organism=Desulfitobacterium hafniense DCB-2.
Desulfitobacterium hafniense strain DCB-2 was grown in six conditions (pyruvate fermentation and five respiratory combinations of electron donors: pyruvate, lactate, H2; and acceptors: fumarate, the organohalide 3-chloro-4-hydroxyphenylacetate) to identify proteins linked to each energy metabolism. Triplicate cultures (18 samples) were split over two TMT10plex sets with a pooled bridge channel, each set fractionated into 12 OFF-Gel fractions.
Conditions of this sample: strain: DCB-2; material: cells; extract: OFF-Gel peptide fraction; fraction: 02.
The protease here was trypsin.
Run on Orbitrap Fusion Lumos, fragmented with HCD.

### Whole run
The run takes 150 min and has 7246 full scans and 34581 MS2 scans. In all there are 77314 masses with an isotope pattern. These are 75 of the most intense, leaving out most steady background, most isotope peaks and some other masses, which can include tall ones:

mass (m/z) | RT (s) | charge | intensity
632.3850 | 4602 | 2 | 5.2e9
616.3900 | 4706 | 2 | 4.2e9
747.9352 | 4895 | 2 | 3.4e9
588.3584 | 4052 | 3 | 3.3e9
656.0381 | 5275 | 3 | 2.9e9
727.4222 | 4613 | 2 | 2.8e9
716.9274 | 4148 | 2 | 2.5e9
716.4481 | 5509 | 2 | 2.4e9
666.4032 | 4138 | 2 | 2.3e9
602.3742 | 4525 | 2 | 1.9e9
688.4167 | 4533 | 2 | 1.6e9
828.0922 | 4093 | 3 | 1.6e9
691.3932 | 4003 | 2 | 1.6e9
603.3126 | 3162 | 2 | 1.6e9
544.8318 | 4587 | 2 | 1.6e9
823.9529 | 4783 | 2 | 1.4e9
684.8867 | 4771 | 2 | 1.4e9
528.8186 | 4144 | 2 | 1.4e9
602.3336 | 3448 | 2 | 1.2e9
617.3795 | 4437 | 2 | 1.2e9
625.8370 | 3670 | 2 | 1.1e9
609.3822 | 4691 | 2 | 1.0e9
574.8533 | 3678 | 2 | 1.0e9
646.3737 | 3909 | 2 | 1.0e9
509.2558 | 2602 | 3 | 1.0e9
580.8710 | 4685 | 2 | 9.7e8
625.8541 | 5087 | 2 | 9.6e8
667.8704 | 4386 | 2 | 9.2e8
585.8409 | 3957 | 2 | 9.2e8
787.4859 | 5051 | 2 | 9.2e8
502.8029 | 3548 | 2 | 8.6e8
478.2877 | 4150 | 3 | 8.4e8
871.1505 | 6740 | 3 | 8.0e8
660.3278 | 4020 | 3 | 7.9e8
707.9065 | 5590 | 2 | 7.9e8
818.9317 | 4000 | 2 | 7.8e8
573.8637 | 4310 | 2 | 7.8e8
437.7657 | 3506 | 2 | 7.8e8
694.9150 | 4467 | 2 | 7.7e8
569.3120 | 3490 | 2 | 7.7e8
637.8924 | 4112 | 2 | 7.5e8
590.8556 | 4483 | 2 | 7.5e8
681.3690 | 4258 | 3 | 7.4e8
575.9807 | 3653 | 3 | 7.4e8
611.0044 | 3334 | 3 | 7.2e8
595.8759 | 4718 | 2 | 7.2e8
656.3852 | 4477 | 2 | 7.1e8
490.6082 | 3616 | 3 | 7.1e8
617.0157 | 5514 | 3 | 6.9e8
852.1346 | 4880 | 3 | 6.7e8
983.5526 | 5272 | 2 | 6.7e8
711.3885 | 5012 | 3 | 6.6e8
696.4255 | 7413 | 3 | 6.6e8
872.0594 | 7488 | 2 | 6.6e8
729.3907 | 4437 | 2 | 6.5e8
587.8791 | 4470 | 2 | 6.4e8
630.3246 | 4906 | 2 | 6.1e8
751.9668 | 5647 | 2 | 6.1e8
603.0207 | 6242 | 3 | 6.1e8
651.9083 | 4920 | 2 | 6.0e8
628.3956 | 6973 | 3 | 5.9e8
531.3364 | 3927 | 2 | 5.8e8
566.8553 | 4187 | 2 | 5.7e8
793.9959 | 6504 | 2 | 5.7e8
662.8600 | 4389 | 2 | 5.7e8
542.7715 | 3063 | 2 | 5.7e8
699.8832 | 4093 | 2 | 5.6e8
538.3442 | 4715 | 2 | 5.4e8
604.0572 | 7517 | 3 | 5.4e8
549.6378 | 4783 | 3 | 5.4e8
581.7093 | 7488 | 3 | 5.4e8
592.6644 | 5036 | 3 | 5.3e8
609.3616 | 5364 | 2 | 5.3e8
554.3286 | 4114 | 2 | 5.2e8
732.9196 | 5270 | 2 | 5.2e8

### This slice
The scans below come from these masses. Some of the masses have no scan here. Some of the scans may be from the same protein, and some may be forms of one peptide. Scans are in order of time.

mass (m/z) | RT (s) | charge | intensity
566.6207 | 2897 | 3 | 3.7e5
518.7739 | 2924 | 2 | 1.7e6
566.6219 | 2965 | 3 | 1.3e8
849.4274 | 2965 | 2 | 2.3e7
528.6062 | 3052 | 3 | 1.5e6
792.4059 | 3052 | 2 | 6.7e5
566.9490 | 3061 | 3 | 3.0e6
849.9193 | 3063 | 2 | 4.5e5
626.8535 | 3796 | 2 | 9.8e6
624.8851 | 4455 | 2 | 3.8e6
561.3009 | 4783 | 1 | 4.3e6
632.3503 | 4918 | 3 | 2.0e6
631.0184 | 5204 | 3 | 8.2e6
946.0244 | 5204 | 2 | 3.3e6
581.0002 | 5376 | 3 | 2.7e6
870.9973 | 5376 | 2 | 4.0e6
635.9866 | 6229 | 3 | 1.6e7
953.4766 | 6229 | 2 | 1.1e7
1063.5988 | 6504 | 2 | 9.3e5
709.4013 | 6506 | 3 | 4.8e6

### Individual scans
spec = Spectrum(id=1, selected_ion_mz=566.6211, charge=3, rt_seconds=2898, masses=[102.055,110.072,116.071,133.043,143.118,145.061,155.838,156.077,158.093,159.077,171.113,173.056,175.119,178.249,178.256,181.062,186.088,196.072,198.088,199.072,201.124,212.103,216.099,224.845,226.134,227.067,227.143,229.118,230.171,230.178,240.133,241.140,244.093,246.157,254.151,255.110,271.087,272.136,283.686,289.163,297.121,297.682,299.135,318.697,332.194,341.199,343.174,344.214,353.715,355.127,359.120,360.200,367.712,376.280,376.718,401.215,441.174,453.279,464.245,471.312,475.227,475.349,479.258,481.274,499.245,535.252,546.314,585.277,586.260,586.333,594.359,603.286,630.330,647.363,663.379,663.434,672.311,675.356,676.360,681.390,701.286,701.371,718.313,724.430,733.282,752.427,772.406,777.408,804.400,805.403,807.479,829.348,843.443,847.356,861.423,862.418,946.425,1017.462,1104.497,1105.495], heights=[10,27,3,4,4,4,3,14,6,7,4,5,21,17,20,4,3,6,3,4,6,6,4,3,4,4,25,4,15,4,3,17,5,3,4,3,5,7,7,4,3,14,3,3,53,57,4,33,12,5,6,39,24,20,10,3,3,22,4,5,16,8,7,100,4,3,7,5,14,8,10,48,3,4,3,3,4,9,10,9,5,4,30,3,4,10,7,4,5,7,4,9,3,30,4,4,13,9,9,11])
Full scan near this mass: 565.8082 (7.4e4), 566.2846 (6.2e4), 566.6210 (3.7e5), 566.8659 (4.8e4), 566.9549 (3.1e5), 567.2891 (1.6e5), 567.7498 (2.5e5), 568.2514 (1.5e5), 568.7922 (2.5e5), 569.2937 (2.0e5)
ID: [TMT6plex]-NHLSAVEDQDANR [0.99]
Identified fragments:
mz,ion
102.055,imm E
110.072,imm H
143.118,int. AV-CO
158.093,y(1)-NH3
159.077,int. SA
171.113,int. AV
175.119,y(1)
186.088,int. AN
201.124,int. LS
216.099,int. DQ-CO
229.118,int. VE
230.171,intact tag
241.140,b(2)²⁺
244.093,int. DQ
272.136,y(2)-NH3
289.163,y(2)
297.682,b(3)²⁺
332.194,b(4)-H2O²⁺
341.199,b(4)²⁺
343.174,y(3)-NH3
344.214,b(1)
359.120,int. DQD
360.200,y(3)
367.712,b(5)-H2O²⁺
376.718,b(5)²⁺
453.279,a(2)
464.245,b(2)-NH3
475.227,y(4)
481.274,b(2)
585.277,y(5)-H2O
586.260,y(5)-NH3
594.359,b(3)
603.286,y(5)
663.379,b(4)-H2O
681.390,b(4)
701.286,y(6)-NH3
718.313,y(6)
724.430,a(5)
752.427,b(5)
829.348,y(7)-H2O
847.356,y(7)
946.425,y(8)
1017.462,y(9)
1104.497,y(10)
1105.495,y(10) isotope

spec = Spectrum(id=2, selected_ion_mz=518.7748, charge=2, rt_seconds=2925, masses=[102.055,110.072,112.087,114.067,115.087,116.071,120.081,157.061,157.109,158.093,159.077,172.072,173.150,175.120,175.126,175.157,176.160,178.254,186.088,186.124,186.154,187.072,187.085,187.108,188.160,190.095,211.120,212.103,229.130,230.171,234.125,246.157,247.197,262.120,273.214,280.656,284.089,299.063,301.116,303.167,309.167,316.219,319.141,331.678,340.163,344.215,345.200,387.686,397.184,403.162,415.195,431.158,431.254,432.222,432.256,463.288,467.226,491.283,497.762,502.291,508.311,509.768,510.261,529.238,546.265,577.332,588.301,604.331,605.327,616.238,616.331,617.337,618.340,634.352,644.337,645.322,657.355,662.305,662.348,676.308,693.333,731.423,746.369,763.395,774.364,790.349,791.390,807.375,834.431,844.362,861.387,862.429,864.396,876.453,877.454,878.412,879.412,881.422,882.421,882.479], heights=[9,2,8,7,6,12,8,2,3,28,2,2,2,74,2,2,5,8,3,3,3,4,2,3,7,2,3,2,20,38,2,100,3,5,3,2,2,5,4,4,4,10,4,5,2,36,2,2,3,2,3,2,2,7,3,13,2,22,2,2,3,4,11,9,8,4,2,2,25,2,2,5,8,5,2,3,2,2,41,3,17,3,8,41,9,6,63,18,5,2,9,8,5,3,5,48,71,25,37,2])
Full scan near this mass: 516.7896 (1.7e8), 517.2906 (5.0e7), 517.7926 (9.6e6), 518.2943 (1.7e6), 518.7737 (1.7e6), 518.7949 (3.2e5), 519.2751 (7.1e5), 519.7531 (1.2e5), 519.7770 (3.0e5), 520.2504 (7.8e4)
ID: [TMT6plex]-NFNGEAR [0.99]
Identified fragments:
mz,ion
102.055,imm E
112.087,imm R-NH3
120.081,imm F
157.109,y(1)-H2O
158.093,y(1)-NH3
159.077,int. GE-CO
172.072,int. NG
175.120,y(1)
187.072,int. GE
229.130,y(2)-NH3
230.171,intact tag
234.125,int. FN-CO
246.157,y(2)
262.120,int. FN
301.116,int. NGE
316.219,a(1)
319.141,int. FNG
344.215,b(1)
415.195,y(4)-NH3
432.222,y(4)
463.288,a(2)
491.283,b(2)
509.768,precursor-H2O²⁺
510.261,precursor-NH3²⁺
529.238,y(5)-NH3
546.265,y(5)
577.332,a(3)
588.301,b(3)-NH3
605.327,b(3)
634.352,a(4)
644.337,b(4)-H2O
645.322,b(4)-NH3
662.348,b(4)
676.308,y(6)-NH3
693.333,y(6)
763.395,a(5)
774.364,b(5)-NH3
791.390,b(5)
834.431,a(6)
862.429,b(6)

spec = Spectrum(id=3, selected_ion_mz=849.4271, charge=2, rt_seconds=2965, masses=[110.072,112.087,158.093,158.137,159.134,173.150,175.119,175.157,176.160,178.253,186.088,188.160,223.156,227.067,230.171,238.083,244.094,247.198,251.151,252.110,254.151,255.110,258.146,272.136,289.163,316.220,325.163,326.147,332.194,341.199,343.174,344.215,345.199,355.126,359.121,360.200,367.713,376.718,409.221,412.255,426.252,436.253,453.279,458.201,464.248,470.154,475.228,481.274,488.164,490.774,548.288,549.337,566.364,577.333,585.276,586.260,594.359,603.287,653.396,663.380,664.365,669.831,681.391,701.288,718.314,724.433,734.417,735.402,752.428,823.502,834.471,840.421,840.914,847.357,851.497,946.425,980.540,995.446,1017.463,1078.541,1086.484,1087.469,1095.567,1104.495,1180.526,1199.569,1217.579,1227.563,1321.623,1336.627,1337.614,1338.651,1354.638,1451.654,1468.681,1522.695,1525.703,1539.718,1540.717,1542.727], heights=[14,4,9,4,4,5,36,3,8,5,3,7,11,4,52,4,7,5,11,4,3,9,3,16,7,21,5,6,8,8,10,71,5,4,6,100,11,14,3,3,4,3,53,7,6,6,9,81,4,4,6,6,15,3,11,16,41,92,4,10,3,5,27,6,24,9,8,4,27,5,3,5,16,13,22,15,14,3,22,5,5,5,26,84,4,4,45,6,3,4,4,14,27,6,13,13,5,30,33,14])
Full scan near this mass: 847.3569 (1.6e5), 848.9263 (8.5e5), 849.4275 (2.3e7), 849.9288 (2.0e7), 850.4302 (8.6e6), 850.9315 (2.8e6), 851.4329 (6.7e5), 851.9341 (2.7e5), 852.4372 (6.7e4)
The same neutral mass as scan 1, at another charge. Shared peaks include that scan's y(3), y(4), y(5), y(6), y(7), y(8), y(9) and y(10).
ID: [TMT6plex]-NHLSAVEDQDANR [0.99]
Identified fragments:
mz,ion
110.072,imm H
112.087,imm R-NH3
158.093,y(1)-NH3
175.119,y(1)
186.088,int. AN
223.156,int. HL-CO
230.171,intact tag
244.094,int. DQ
251.151,int. HL
258.146,int. SAV
272.136,y(2)-NH3
289.163,y(2)
316.220,a(1)
343.174,y(3)-NH3
344.215,b(1)
359.121,int. DQD
360.200,y(3)
409.221,int. HLSA
426.252,b(6)²⁺
453.279,a(2)
458.201,y(4)-NH3
464.248,b(2)-NH3
475.228,y(4)
481.274,b(2)
488.164,int. EDQD
490.774,b(7)²⁺
548.288,b(8)²⁺
566.364,a(3)
577.333,b(3)-NH3
585.276,y(5)-H2O
586.260,y(5)-NH3
594.359,b(3)
603.287,y(5)
653.396,a(4)
663.380,b(4)-H2O
664.365,b(4)-NH3
669.831,b(10)²⁺
681.391,b(4)
701.288,y(6)-NH3
718.314,y(6)
724.433,a(5)
734.417,b(5)-H2O
735.402,b(5)-NH3
752.428,b(5)
823.502,a(6)
834.471,b(6)-NH3
840.421,precursor-H2O²⁺
840.914,precursor-NH3²⁺
847.357,y(7)
851.497,b(6)
946.425,y(8)
980.540,b(7)
1017.463,y(9)
1078.541,b(8)-NH3
1086.484,y(10)-H2O
1087.469,y(10)-NH3
1095.567,b(8)
1104.495,y(10)
1199.569,y(11)-H2O
1217.579,y(11)
1321.623,b(10)-NH3
1336.627,y(12)-H2O
1337.614,y(12)-NH3
1338.651,b(10)
1354.638,y(12)

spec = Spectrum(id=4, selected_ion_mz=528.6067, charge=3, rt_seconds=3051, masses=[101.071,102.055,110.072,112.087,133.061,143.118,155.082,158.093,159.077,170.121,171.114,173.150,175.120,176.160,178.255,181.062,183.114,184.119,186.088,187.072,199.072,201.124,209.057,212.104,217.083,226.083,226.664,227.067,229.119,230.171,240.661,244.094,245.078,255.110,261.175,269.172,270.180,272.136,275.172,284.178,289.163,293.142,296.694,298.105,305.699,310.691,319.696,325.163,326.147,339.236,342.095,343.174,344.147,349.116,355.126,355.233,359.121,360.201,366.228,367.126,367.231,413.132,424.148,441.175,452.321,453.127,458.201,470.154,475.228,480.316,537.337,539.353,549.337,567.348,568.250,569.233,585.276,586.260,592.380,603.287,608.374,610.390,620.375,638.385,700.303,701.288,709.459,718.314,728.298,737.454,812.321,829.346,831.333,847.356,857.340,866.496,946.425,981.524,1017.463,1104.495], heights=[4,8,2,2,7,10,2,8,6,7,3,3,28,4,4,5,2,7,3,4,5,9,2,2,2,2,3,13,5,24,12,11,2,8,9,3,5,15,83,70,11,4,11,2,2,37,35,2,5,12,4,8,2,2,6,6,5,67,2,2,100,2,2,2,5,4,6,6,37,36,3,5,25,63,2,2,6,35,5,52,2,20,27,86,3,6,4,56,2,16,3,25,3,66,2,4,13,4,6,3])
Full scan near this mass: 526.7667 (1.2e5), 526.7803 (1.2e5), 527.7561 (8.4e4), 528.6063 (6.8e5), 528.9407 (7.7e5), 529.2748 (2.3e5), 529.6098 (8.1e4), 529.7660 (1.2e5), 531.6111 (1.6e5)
Against scan 3, the neutral mass is about 114.04 Da lighter. Shared peaks include scan 3's y(3), y(4), y(5), y(6), y(7), y(8), y(9) and y(10). Moved by the same mass: that scan's b(2) to 367.231 (b(1) here), b(3) to 480.316 (b(2) here), b(4) to 567.348 (b(3) here), b(5) to 638.385 (b(4) here), b(6) to 737.454 (b(5) here).
ID: [TMT6plex]-HLSAVEDQDANR [0.99]
Identified fragments:
mz,ion
101.071,imm Q
102.055,imm E
110.072,imm H
112.087,imm R-NH3
143.118,int. AV-CO
158.093,y(1)-NH3
159.077,int. SA
171.114,int. AV
175.120,y(1)
183.114,int. LS-H2O
184.119,b(1)²⁺
186.088,int. AN
187.072,int. DA
201.124,int. LS
217.083,int. ED-CO
227.067,int. ED-H2O
229.119,int. VE
230.171,intact tag
240.661,b(2)²⁺
244.094,int. DQ
245.078,int. ED
272.136,y(2)-NH3
275.172,b(3)-H2O²⁺
284.178,b(3)²⁺
289.163,y(2)
293.142,y(5)-H2O²⁺
310.691,b(4)-H2O²⁺
319.696,b(4)²⁺
339.236,a(1)
343.174,y(3)-NH3
344.147,int. VED
359.121,int. DQD
360.201,y(3)
367.231,b(1)
452.321,a(2)
458.201,y(4)-NH3
475.228,y(4)
480.316,b(2)
539.353,a(3)
549.337,b(3)-H2O
567.348,b(3)
585.276,y(5)-H2O
586.260,y(5)-NH3
603.287,y(5)
610.390,a(4)
620.375,b(4)-H2O
638.385,b(4)
700.303,y(6)-H2O
701.288,y(6)-NH3
709.459,a(5)
718.314,y(6)
737.454,b(5)
829.346,y(7)-H2O
847.356,y(7)
866.496,b(6)
946.425,y(8)
981.524,b(7)
1017.463,y(9)
1104.495,y(10)

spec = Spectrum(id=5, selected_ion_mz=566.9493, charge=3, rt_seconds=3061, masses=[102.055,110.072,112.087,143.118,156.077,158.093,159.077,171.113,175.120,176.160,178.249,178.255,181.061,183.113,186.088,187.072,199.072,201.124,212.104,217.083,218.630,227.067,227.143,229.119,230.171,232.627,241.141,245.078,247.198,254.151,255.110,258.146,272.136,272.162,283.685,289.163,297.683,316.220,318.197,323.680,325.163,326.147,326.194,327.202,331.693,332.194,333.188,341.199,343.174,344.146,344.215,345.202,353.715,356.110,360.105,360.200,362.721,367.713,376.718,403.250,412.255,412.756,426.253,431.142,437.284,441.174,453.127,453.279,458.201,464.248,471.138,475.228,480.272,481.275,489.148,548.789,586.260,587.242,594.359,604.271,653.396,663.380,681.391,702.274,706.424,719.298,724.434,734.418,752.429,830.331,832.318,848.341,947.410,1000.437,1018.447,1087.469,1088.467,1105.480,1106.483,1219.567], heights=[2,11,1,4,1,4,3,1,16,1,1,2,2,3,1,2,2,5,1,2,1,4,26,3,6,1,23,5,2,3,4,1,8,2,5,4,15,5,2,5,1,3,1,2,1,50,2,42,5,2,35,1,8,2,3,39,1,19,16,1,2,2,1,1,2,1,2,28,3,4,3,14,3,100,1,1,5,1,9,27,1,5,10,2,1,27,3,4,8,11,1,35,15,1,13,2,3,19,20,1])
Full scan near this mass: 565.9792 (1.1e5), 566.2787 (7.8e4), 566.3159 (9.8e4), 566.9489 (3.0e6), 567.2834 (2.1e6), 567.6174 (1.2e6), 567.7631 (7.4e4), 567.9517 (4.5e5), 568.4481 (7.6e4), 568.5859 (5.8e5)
Relative to scan 1, this peptide measures about 0.98 Da heavier. Shared peaks include that scan's b(4), b(4)²⁺, b(5), b(5)²⁺, y(1), y(2), y(3) and y(4). Shifted by that mass: that scan's y(5) to 604.271, y(6) to 719.298, y(7) to 848.341, y(8) to 947.410, y(9) to 1018.447.
ID: [TMT6plex]-NHLSAVEDQ[Deamidated]DANR [0.99]
Identified fragments:
mz,ion
102.055,imm E
110.072,imm H
112.087,imm R-NH3
143.118,int. AV-CO
158.093,y(1)-NH3
159.077,int. SA
171.113,int. AV
175.120,y(1)
183.113,int. LS-H2O
186.088,int. AN
187.072,int. DA
201.124,int. LS
217.083,int. ED-CO
227.067,int. ED-H2O
229.119,int. VE
230.171,intact tag
232.627,b(2)-NH3²⁺
241.141,b(2)²⁺
245.078,int. ED
254.151,int. LSA-H2O
258.146,int. SAV
272.136,y(2)-NH3
272.162,int. LSA
289.163,y(2)
297.683,b(3)²⁺
316.220,a(1)
332.194,b(4)-H2O²⁺
341.199,b(4)²⁺
343.174,y(3)-NH3
344.146,int. VED
344.215,b(1)
360.105,int. DQ[Deamidated]D
360.200,y(3)
367.713,b(5)-H2O²⁺
376.718,b(5)²⁺
426.253,b(6)²⁺
431.142,int. DQ[Deamidated]DA
453.279,a(2)
458.201,y(4)-NH3
464.248,b(2)-NH3
475.228,y(4)
481.275,b(2)
489.148,int. EDQ[Deamidated]D
586.260,y(5)-H2O
587.242,y(5)-NH3
594.359,b(3)
604.271,y(5)
653.396,a(4)
663.380,b(4)-H2O
681.391,b(4)
702.274,y(6)-NH3
719.298,y(6)
724.434,a(5)
734.418,b(5)-H2O
752.429,b(5)
830.331,y(7)-H2O
848.341,y(7)
947.410,y(8)
1000.437,y(9)-H2O
1018.447,y(9)
1087.469,y(10)-H2O
1088.467,y(10)-H2O isotope
1105.480,y(10)
1106.483,y(10) isotope

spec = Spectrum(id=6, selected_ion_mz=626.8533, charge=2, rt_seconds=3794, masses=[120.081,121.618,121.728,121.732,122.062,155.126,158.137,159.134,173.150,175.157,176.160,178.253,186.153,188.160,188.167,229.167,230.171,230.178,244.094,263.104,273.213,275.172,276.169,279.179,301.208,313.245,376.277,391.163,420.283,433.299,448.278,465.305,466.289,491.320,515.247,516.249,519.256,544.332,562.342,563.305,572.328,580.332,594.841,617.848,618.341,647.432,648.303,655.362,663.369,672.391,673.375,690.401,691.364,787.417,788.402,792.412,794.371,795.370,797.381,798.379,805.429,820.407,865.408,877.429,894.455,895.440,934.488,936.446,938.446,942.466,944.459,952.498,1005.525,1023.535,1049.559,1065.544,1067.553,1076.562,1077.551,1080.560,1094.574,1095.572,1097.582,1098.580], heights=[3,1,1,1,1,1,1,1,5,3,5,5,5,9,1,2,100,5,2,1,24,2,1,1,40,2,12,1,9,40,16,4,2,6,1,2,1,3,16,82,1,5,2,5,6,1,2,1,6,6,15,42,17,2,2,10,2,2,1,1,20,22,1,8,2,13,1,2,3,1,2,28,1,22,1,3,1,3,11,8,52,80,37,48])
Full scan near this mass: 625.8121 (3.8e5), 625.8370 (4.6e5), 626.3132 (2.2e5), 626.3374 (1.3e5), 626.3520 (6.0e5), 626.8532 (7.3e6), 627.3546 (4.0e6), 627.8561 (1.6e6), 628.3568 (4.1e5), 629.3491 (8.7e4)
ID: [TMT6plex]-AFDQEGK[TMT6plex] [0.99]
Identified fragments:
mz,ion
120.081,imm F
230.171,intact tag
244.094,int. DQ
263.104,int. FD
273.213,a(1)
301.208,b(1)
376.277,y(1)
391.163,int. FDQ
420.283,a(2)
433.299,y(2)
448.278,b(2)
544.332,y(3)-H2O
562.342,y(3)
563.305,b(3)
617.848,precursor-H2O²⁺
618.341,precursor-NH3²⁺
663.369,a(4)
672.391,y(4)-H2O
673.375,y(4)-NH3
690.401,y(4)
691.364,b(4)
787.417,y(5)-H2O
788.402,y(5)-NH3
792.412,a(5)
805.429,y(5)
820.407,b(5)
877.429,b(6)
934.488,y(6)-H2O
952.498,y(6)

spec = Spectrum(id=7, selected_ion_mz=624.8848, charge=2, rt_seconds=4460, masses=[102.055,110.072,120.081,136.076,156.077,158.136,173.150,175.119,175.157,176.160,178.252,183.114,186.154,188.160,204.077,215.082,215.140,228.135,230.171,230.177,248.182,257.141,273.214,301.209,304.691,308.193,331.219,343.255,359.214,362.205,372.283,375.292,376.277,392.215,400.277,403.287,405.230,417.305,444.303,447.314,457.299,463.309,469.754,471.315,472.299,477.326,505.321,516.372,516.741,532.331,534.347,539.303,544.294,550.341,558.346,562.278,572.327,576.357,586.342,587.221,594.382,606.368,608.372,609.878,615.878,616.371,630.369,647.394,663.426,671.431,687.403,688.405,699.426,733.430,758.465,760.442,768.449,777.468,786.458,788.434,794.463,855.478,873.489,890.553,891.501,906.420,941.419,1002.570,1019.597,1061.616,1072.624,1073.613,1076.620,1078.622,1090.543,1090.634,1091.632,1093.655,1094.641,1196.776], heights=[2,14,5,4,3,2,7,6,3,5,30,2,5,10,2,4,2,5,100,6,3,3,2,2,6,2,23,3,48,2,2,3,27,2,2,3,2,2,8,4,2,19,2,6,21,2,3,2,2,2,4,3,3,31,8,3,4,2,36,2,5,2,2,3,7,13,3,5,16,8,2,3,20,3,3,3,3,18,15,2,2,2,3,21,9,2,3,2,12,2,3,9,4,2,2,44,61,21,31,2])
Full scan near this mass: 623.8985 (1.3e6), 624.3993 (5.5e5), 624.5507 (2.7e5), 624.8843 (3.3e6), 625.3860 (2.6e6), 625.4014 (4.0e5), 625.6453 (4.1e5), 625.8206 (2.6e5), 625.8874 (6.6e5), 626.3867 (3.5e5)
ID: [TMT6plex]-ELNLSSK[TMT6plex] [0.99]
Identified fragments:
mz,ion
102.055,imm E
230.171,intact tag
331.219,a(1)
359.214,b(1)
376.277,y(1)
444.303,a(2)
463.309,y(2)
472.299,b(2)
532.331,y(3)-H2O
550.341,y(3)
558.346,a(3)
586.342,b(3)
615.878,precursor-H2O²⁺
616.371,precursor-NH3²⁺
663.426,y(4)
671.431,a(4)
699.426,b(4)
758.465,a(5)
760.442,y(5)-NH3
768.449,b(5)-H2O
777.468,y(5)
786.458,b(5)
855.478,b(6)-H2O
873.489,b(6)
890.553,y(6)

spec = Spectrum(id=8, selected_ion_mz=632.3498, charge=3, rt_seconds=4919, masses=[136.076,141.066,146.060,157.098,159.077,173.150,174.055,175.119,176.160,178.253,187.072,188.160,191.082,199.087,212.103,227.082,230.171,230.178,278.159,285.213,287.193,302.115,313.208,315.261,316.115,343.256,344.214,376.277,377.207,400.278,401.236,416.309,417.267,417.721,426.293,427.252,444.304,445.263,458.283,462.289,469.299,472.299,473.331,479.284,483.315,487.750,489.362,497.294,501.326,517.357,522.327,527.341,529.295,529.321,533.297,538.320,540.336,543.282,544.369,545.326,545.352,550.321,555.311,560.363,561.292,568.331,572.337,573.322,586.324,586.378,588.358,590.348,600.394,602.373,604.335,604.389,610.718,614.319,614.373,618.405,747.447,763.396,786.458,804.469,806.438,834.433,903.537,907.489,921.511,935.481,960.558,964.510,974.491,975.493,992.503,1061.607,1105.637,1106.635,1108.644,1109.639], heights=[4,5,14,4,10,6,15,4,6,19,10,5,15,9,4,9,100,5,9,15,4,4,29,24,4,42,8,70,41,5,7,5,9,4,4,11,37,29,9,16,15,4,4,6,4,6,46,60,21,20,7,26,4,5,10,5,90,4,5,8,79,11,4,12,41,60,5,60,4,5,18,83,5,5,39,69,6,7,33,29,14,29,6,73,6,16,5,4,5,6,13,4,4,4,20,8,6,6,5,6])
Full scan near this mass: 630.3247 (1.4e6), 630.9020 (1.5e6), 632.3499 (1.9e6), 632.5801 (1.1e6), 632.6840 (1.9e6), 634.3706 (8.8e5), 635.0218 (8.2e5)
ID: [TMT6plex]-GGTQW[Trp->Kynurenin]ATGVGEELK[TMT6plex] [0.90]
Identified fragments:
mz,ion
230.171,intact tag
287.193,b(1)
316.115,int. GEE
344.214,b(2)
376.277,y(1)
417.267,a(3)
427.252,b(3)-H2O
445.263,b(3)
489.362,y(2)
545.326,a(4)
555.311,b(4)-H2O
573.322,b(4)
600.394,y(3)-H2O
618.405,y(3)
747.447,y(4)
763.396,b(5)
786.458,y(5)-H2O
804.469,y(5)
806.438,a(6)
834.433,b(6)
903.537,y(6)
907.489,a(7)
935.481,b(7)
960.558,y(7)
964.510,a(8)
974.491,b(8)-H2O
975.493,b(8)-H2O isotope
992.503,b(8)
1061.607,y(8)

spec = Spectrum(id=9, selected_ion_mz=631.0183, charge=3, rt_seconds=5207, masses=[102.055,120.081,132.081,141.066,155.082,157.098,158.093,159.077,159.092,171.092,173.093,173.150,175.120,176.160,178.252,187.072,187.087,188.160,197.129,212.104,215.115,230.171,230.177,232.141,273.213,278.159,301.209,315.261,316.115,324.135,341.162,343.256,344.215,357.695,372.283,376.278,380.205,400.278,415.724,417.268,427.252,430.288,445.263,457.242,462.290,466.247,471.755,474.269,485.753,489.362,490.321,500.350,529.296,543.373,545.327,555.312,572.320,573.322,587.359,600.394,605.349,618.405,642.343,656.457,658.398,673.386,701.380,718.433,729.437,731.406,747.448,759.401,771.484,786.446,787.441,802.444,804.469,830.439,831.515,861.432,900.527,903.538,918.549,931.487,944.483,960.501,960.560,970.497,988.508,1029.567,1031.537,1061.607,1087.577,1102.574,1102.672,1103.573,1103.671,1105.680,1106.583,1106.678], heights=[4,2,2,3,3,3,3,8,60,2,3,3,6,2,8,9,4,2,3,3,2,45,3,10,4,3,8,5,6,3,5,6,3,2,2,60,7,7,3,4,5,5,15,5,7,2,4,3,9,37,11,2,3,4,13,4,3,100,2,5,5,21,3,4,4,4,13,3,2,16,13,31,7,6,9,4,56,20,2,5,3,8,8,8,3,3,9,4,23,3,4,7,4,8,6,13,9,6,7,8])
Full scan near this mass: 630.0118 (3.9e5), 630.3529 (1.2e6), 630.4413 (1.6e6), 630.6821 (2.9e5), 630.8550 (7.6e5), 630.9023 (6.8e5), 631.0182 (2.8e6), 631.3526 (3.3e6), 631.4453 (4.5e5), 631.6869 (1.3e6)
Compared with scan 8, this peptide measures about 3.99 Da lighter. Shared peaks include scan 8's y(1), y(2), y(3), y(4), y(5), y(6), y(7) and y(8). Moved by the same mass: that scan's b(5) to 759.401, b(6) to 830.439, b(7) to 931.487, b(8) to 988.508.
ID: [TMT6plex]-GGTQWATGVGEELK[TMT6plex] [0.99]
Identified fragments:
mz,ion
102.055,imm E
141.066,int. GT-H2O
155.082,int. AT-H2O
157.098,int. GV
159.077,int. GT
159.092,imm W
173.093,int. AT
187.072,int. GE
230.171,intact tag
316.115,int. GEE
344.215,b(2)
376.278,y(1)
417.268,a(3)
427.252,b(3)-H2O
445.263,b(3)
489.362,y(2)
545.327,a(4)
555.312,b(4)-H2O
573.322,b(4)
600.394,y(3)-H2O
618.405,y(3)
729.437,y(4)-H2O
731.406,a(5)
747.448,y(4)
759.401,b(5)
787.441,y(5)-NH3
802.444,a(6)
804.469,y(5)
830.439,b(6)
903.538,y(6)
931.487,b(7)
960.560,y(7)
970.497,b(8)-H2O
988.508,b(8)
1061.607,y(8)
1087.577,b(9)

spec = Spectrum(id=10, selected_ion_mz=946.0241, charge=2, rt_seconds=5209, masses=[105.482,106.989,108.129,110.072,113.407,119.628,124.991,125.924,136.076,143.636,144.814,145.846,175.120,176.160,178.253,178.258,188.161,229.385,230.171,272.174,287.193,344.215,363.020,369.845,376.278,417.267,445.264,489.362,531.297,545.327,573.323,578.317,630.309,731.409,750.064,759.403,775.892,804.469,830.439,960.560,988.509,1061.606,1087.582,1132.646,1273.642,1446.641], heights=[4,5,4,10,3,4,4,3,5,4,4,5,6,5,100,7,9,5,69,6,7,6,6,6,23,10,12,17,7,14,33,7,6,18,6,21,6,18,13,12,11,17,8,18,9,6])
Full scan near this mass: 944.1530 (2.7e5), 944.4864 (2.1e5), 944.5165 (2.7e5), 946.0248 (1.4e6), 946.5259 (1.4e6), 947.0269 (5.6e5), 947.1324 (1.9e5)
The same neutral mass as scan 9, in a different charge state and at about the same time. Shared peaks include scan 9's b(6), b(8), b(9), y(1), y(2), y(5), y(7) and y(8).
ID: [TMT6plex]-GGTQWATGVGEELK[TMT6plex] [0.99]
Identified fragments:
mz,ion
230.171,intact tag
287.193,b(1)
344.215,b(2)
376.278,y(1)
417.267,a(3)
445.264,b(3)
489.362,y(2)
545.327,a(4)
573.323,b(4)
731.409,a(5)
759.403,b(5)
804.469,y(5)
830.439,b(6)
960.560,y(7)
988.509,b(8)
1061.606,y(8)
1087.582,b(9)
1132.646,y(9)
1273.642,b(11)

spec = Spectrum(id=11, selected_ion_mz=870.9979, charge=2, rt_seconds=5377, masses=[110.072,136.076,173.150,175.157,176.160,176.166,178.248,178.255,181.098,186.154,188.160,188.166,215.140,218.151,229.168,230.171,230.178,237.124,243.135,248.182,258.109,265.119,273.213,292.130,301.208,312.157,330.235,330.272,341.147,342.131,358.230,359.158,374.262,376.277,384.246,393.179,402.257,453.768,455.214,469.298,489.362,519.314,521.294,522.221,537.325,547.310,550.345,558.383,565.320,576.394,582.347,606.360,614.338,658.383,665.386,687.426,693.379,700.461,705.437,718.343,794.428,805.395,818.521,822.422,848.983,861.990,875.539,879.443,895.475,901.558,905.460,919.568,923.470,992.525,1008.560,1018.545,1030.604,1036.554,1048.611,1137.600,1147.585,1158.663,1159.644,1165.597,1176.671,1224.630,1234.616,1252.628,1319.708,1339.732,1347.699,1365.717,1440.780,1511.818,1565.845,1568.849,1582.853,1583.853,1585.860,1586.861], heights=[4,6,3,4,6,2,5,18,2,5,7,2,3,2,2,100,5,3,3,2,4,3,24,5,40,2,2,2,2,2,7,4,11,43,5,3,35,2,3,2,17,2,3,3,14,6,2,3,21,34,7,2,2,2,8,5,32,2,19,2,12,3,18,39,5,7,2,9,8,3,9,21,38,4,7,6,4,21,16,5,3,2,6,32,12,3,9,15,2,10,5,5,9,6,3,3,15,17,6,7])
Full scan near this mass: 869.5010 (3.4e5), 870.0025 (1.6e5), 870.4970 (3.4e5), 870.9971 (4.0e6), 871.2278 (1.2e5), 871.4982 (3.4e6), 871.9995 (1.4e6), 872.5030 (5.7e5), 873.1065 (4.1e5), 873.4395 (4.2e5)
ID: [TMT6plex]-ATYQETLESLK[TMT6plex] [0.99]
Identified fragments:
mz,ion
136.076,imm Y
215.140,int. TL
230.171,intact tag
237.124,int. TY-CO
243.135,int. LE
258.109,int. QE
265.119,int. TY
273.213,a(1)
292.130,int. YQ
301.208,b(1)
341.147,int. QET-H2O
359.158,int. QET
374.262,a(2)
376.277,y(1)
384.246,b(2)-H2O
393.179,int. TYQ
402.257,b(2)
489.362,y(2)
522.221,int. TYQE
537.325,a(3)
547.310,b(3)-H2O
558.383,y(3)-H2O
565.320,b(3)
576.394,y(3)
665.386,a(4)
687.426,y(4)-H2O
693.379,b(4)
705.437,y(4)
794.428,a(5)
805.395,b(5)-NH3
818.521,y(5)
822.422,b(5)
861.990,precursor-H2O²⁺
895.475,a(6)
901.558,y(6)-H2O
905.460,b(6)-H2O
919.568,y(6)
923.470,b(6)
1008.560,a(7)
1018.545,b(7)-H2O
1030.604,y(7)-H2O
1036.554,b(7)
1048.611,y(7)
1137.600,a(8)
1147.585,b(8)-H2O
1158.663,y(8)-H2O
1159.644,y(8)-NH3
1165.597,b(8)
1176.671,y(8)
1224.630,a(9)
1234.616,b(9)-H2O
1252.628,b(9)
1339.732,y(9)
1347.699,b(10)-H2O
1365.717,b(10)
1440.780,y(10)

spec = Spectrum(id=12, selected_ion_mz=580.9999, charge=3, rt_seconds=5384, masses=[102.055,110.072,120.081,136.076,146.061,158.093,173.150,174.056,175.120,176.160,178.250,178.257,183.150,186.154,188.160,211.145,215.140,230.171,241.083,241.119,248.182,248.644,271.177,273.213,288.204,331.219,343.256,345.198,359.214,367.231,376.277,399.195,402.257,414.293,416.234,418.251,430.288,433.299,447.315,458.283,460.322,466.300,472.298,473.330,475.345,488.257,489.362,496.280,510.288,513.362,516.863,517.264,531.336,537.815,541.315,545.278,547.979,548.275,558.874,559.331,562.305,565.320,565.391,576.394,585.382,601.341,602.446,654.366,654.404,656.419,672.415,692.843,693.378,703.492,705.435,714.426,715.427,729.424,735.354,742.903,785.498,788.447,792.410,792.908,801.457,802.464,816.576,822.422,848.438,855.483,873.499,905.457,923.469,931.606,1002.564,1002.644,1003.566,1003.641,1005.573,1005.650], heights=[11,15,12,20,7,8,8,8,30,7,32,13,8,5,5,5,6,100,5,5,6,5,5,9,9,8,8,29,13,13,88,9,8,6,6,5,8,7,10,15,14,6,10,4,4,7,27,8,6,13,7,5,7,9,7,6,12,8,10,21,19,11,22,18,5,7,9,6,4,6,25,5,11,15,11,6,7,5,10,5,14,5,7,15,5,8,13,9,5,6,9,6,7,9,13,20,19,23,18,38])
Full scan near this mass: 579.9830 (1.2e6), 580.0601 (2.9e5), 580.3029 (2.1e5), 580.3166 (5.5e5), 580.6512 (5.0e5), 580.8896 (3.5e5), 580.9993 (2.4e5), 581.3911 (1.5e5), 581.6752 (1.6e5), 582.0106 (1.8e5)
The same neutral mass as scan 11, at another charge and at about the same time. The peaks in common include that scan's b(3), b(4), b(5), b(6), y(1), y(2), y(3) and y(4).
ID: [TMT6plex]-ATYQETLESLK[TMT6plex] [0.99]
Identified fragments:
mz,ion
102.055,imm E
136.076,imm Y
230.171,intact tag
273.213,a(1)
376.277,y(1)
402.257,b(2)
489.362,y(2)
565.320,b(3)
576.394,y(3)
693.378,b(4)
705.435,y(4)
822.422,b(5)
905.457,b(6)-H2O
923.469,b(6)

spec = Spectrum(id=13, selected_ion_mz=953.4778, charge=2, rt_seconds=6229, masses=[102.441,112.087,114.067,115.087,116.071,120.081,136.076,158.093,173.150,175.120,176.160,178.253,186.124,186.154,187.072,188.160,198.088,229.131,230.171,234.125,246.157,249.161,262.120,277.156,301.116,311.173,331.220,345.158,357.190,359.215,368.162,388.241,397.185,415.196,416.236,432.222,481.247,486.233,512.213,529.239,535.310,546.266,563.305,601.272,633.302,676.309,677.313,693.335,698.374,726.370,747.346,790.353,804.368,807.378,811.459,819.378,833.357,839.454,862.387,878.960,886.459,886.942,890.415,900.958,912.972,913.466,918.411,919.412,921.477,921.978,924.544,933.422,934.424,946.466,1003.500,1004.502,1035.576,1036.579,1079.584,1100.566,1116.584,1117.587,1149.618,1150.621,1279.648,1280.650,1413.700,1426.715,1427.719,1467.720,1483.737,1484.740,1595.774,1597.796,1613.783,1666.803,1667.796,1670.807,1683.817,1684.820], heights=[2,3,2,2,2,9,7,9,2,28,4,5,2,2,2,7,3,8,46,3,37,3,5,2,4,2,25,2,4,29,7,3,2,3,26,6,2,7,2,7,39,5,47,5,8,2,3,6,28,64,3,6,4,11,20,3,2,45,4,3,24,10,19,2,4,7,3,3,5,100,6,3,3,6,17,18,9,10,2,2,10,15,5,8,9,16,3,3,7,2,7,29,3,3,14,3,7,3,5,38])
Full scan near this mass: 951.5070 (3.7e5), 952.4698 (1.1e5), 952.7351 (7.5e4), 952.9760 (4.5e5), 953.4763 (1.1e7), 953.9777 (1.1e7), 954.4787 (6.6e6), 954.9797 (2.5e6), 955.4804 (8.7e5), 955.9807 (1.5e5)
Against scan 2, this peptide measures about 869.41 Da heavier. The peaks in common include that scan's y(1), y(2), y(4), y(5) and y(6).
ID: [TMT6plex]-EGFYILM[Oxidation]NFNGEAR [0.99]
Identified fragments:
mz,ion
112.087,imm R-NH3
120.081,imm F
136.076,imm Y
158.093,y(1)-NH3
175.120,y(1)
229.131,y(2)-NH3
230.171,intact tag
246.157,y(2)
301.116,int. NGE
331.220,a(1)
357.190,y(3)-H2O
359.215,b(1)
368.162,int. GFY
388.241,a(2)
415.196,y(4)-NH3
416.236,b(2)
432.222,y(4)
481.247,int. GFYI
529.239,y(5)-NH3
535.310,a(3)
546.266,y(5)
563.305,b(3)
676.309,y(6)-NH3
693.335,y(6)
698.374,a(4)
726.370,b(4)
790.353,y(7)-NH3
807.378,y(7)
811.459,a(5)
839.454,b(5)
890.415,y(8)-CH4SO
921.477,precursor-CH4SO²⁺
1003.500,y(9)-CH4SO
1004.502,y(9)-CH4SO isotope
1035.576,b(7)-CH4SO
1036.579,b(7)-CH4SO isotope
1116.584,y(10)-CH4SO
1149.618,b(8)-CH4SO
1279.648,y(11)-CH4SO
1426.715,y(12)-CH4SO
1483.737,y(13)-CH4SO

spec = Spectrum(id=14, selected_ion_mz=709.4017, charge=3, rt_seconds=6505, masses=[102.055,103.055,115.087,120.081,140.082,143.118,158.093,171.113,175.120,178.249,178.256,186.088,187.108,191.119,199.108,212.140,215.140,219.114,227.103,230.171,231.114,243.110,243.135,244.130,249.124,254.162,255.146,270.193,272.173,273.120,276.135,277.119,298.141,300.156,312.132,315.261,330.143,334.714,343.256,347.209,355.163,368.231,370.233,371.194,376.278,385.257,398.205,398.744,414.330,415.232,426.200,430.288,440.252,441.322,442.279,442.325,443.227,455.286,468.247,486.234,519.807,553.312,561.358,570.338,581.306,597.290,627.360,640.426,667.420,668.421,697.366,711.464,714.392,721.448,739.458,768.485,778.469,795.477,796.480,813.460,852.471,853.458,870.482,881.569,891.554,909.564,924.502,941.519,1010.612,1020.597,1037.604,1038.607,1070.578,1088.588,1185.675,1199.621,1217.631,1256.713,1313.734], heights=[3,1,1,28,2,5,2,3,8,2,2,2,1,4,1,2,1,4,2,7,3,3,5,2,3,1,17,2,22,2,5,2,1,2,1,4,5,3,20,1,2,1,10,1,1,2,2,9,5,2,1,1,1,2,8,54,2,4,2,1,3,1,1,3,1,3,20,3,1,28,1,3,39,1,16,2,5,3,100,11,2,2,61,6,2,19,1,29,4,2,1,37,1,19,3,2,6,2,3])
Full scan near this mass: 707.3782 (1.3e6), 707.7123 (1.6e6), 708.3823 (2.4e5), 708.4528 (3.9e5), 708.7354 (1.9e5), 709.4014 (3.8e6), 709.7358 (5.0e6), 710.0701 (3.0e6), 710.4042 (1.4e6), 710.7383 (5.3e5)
ID: [TMT6plex]-LVPEAGLEFAGVSGQGLPR [0.99]
Identified fragments:
mz,ion
102.055,imm E
120.081,imm F
143.118,int. GL-CO
158.093,y(1)-NH3
171.113,int. GL
175.120,y(1)
186.088,int. GQ
187.108,int. VS
191.119,int. FA-CO
199.108,int. PE-CO
215.140,int. LE-CO
219.114,int. FA
227.103,int. PE
230.171,intact tag
243.110,int. GQG
243.135,int. LE
244.130,int. GVS
249.124,int. EF-CO
254.162,y(2)-H2O
255.146,y(2)-NH3
272.173,y(2)
273.120,int. SGQ
276.135,int. FAG
277.119,int. EF
298.141,int. PEA
300.156,int. GLE
315.261,a(1)
330.143,int. SGQG
343.256,b(1)
355.163,int. PEAG
368.231,y(3)-NH3
371.194,int. EAGL
385.257,y(3)
414.330,a(2)
442.279,y(4)
442.325,b(2)
468.247,int. PEAGL
553.312,y(5)-NH3
570.338,y(5)
597.290,int. PEAGLE
627.360,y(6)
640.426,a(4)
668.421,b(4)
697.366,y(7)-NH3
711.464,a(5)
714.392,y(7)
721.448,b(5)-H2O
739.458,b(5)
768.485,a(6)
778.469,b(6)-H2O
796.480,b(6)
813.460,y(8)
852.471,y(9)-H2O
853.458,y(9)-NH3
870.482,y(9)
881.569,a(7)
891.554,b(7)-H2O
909.564,b(7)
924.502,y(10)-NH3
941.519,y(10)
1010.612,a(8)
1020.597,b(8)-H2O
1038.607,b(8)
1070.578,y(11)-H2O
1088.588,y(11)
1185.675,b(9)
1199.621,y(12)-H2O
1217.631,y(12)
1256.713,b(10)
1313.734,b(11)

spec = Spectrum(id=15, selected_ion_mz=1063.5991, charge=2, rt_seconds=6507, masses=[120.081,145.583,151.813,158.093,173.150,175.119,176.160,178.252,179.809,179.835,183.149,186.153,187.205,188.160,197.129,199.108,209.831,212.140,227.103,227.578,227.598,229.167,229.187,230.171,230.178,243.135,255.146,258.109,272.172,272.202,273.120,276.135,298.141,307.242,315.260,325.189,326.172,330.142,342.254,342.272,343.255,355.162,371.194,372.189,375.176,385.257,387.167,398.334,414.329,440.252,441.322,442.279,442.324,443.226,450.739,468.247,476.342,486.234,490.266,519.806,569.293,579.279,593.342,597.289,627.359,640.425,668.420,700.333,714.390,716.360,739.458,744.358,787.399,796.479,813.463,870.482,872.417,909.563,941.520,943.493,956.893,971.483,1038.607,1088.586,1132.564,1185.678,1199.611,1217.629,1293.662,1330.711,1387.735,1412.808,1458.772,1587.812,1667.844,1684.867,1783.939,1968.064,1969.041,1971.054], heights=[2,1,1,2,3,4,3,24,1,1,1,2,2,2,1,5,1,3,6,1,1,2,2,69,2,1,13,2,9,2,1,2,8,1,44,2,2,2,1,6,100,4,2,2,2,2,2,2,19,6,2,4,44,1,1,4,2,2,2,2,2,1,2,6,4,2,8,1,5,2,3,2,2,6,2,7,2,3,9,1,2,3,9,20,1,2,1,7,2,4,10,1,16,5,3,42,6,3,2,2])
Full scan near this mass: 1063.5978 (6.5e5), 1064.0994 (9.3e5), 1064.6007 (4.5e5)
Same neutral mass as scan 14, at another charge and at about the same time. Shared peaks include that scan's y(4), y(6), y(7), y(8), y(9), y(10), y(11) and y(12).
ID: [TMT6plex]-LVPEAGLEFAGVSGQGLPR [0.99]
Identified fragments:
mz,ion
120.081,imm F
158.093,y(1)-NH3
175.119,y(1)
197.129,int. VP
199.108,int. PE-CO
227.103,int. PE
230.171,intact tag
243.135,int. LE
255.146,y(2)-NH3
258.109,int. EAG
272.172,y(2)
273.120,int. SGQ
276.135,int. FAG
298.141,int. PEA
315.260,a(1)
326.172,int. VPE
330.142,int. SGQG
343.255,b(1)
355.162,int. PEAG
371.194,int. EAGL
372.189,int. VSGQ
385.257,y(3)
414.329,a(2)
442.279,y(4)
442.324,b(2)
468.247,int. PEAGL
597.289,int. PEAGLE
627.359,y(6)
640.425,a(4)
668.420,b(4)
714.390,y(7)
739.458,b(5)
796.479,b(6)
813.463,y(8)
870.482,y(9)
909.563,b(7)
941.520,y(10)
1038.607,b(8)
1088.586,y(11)
1185.678,b(9)
1199.611,y(12)-H2O
1217.629,y(12)
1330.711,y(13)
1387.735,y(14)
1412.808,b(12)
1458.772,y(15)
1587.812,y(16)
1667.844,y(17)-NH3
1684.867,y(17)
1783.939,y(18)

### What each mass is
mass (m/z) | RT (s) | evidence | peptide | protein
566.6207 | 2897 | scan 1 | [TMT6plex]-NHLSAVEDQDANR | infB
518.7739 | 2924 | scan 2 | [TMT6plex]-NFNGEAR | rpsF
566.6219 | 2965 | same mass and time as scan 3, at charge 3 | [TMT6plex]-NHLSAVEDQDANR | infB
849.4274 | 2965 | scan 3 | [TMT6plex]-NHLSAVEDQDANR | infB
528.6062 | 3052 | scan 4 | [TMT6plex]-HLSAVEDQDANR | infB
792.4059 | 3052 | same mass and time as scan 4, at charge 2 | [TMT6plex]-HLSAVEDQDANR | infB
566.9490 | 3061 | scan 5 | [TMT6plex]-NHLSAVEDQ[Deamidated]DANR | infB
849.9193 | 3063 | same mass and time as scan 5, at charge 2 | [TMT6plex]-NHLSAVEDQ[Deamidated]DANR | infB
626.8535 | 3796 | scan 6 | [TMT6plex]-AFDQEGK[TMT6plex] | ispE
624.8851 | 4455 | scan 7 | [TMT6plex]-ELNLSSK[TMT6plex] | infB
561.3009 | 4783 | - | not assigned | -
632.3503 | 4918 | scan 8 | [TMT6plex]-GGTQW[Trp->Kynurenin]ATGVGEELK[TMT6plex] | ispE
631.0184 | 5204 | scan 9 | [TMT6plex]-GGTQWATGVGEELK[TMT6plex] | ispE
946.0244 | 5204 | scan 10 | [TMT6plex]-GGTQWATGVGEELK[TMT6plex] | ispE
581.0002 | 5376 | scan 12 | [TMT6plex]-ATYQETLESLK[TMT6plex] | murG
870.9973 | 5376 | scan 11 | [TMT6plex]-ATYQETLESLK[TMT6plex] | murG
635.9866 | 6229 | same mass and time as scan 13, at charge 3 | [TMT6plex]-EGFYILM[Oxidation]NFNGEAR | rpsF
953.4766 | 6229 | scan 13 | [TMT6plex]-EGFYILM[Oxidation]NFNGEAR | rpsF
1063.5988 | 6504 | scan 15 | [TMT6plex]-LVPEAGLEFAGVSGQGLPR | murG
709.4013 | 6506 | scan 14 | [TMT6plex]-LVPEAGLEFAGVSGQGLPR | murG

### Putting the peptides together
- Scans 1, 3, 4, 5 and 7: 3 peptides of Translation initiation factor IF-2 (infB, Q24UI6). These scans cover residues 11-17 and 32-44 of its 971 residues.
- Scans 2 and 13: 2 peptides of Small ribosomal subunit protein bS6 (rpsF, B8G0J4). These scans cover residues 57-70 of its 95 residues.
- Scans 6, 8, 9 and 10: 2 peptides of 4-diphosphocytidyl-2-C-methyl-D-erythritol kinase (ispE, B8FY51). These scans cover residues 142-155 and 182-188 of its 290 residues.
- Scans 11, 12, 14 and 15: 2 peptides of UDP-N-acetylglucosamine--N-acetylmuramyl-(pentapeptide) pyrophosphoryl-undecaprenol N-acetylglucosamine transferase (murG, B8FT56). These scans cover residues 46-64 and 228-238 of its 369 residues.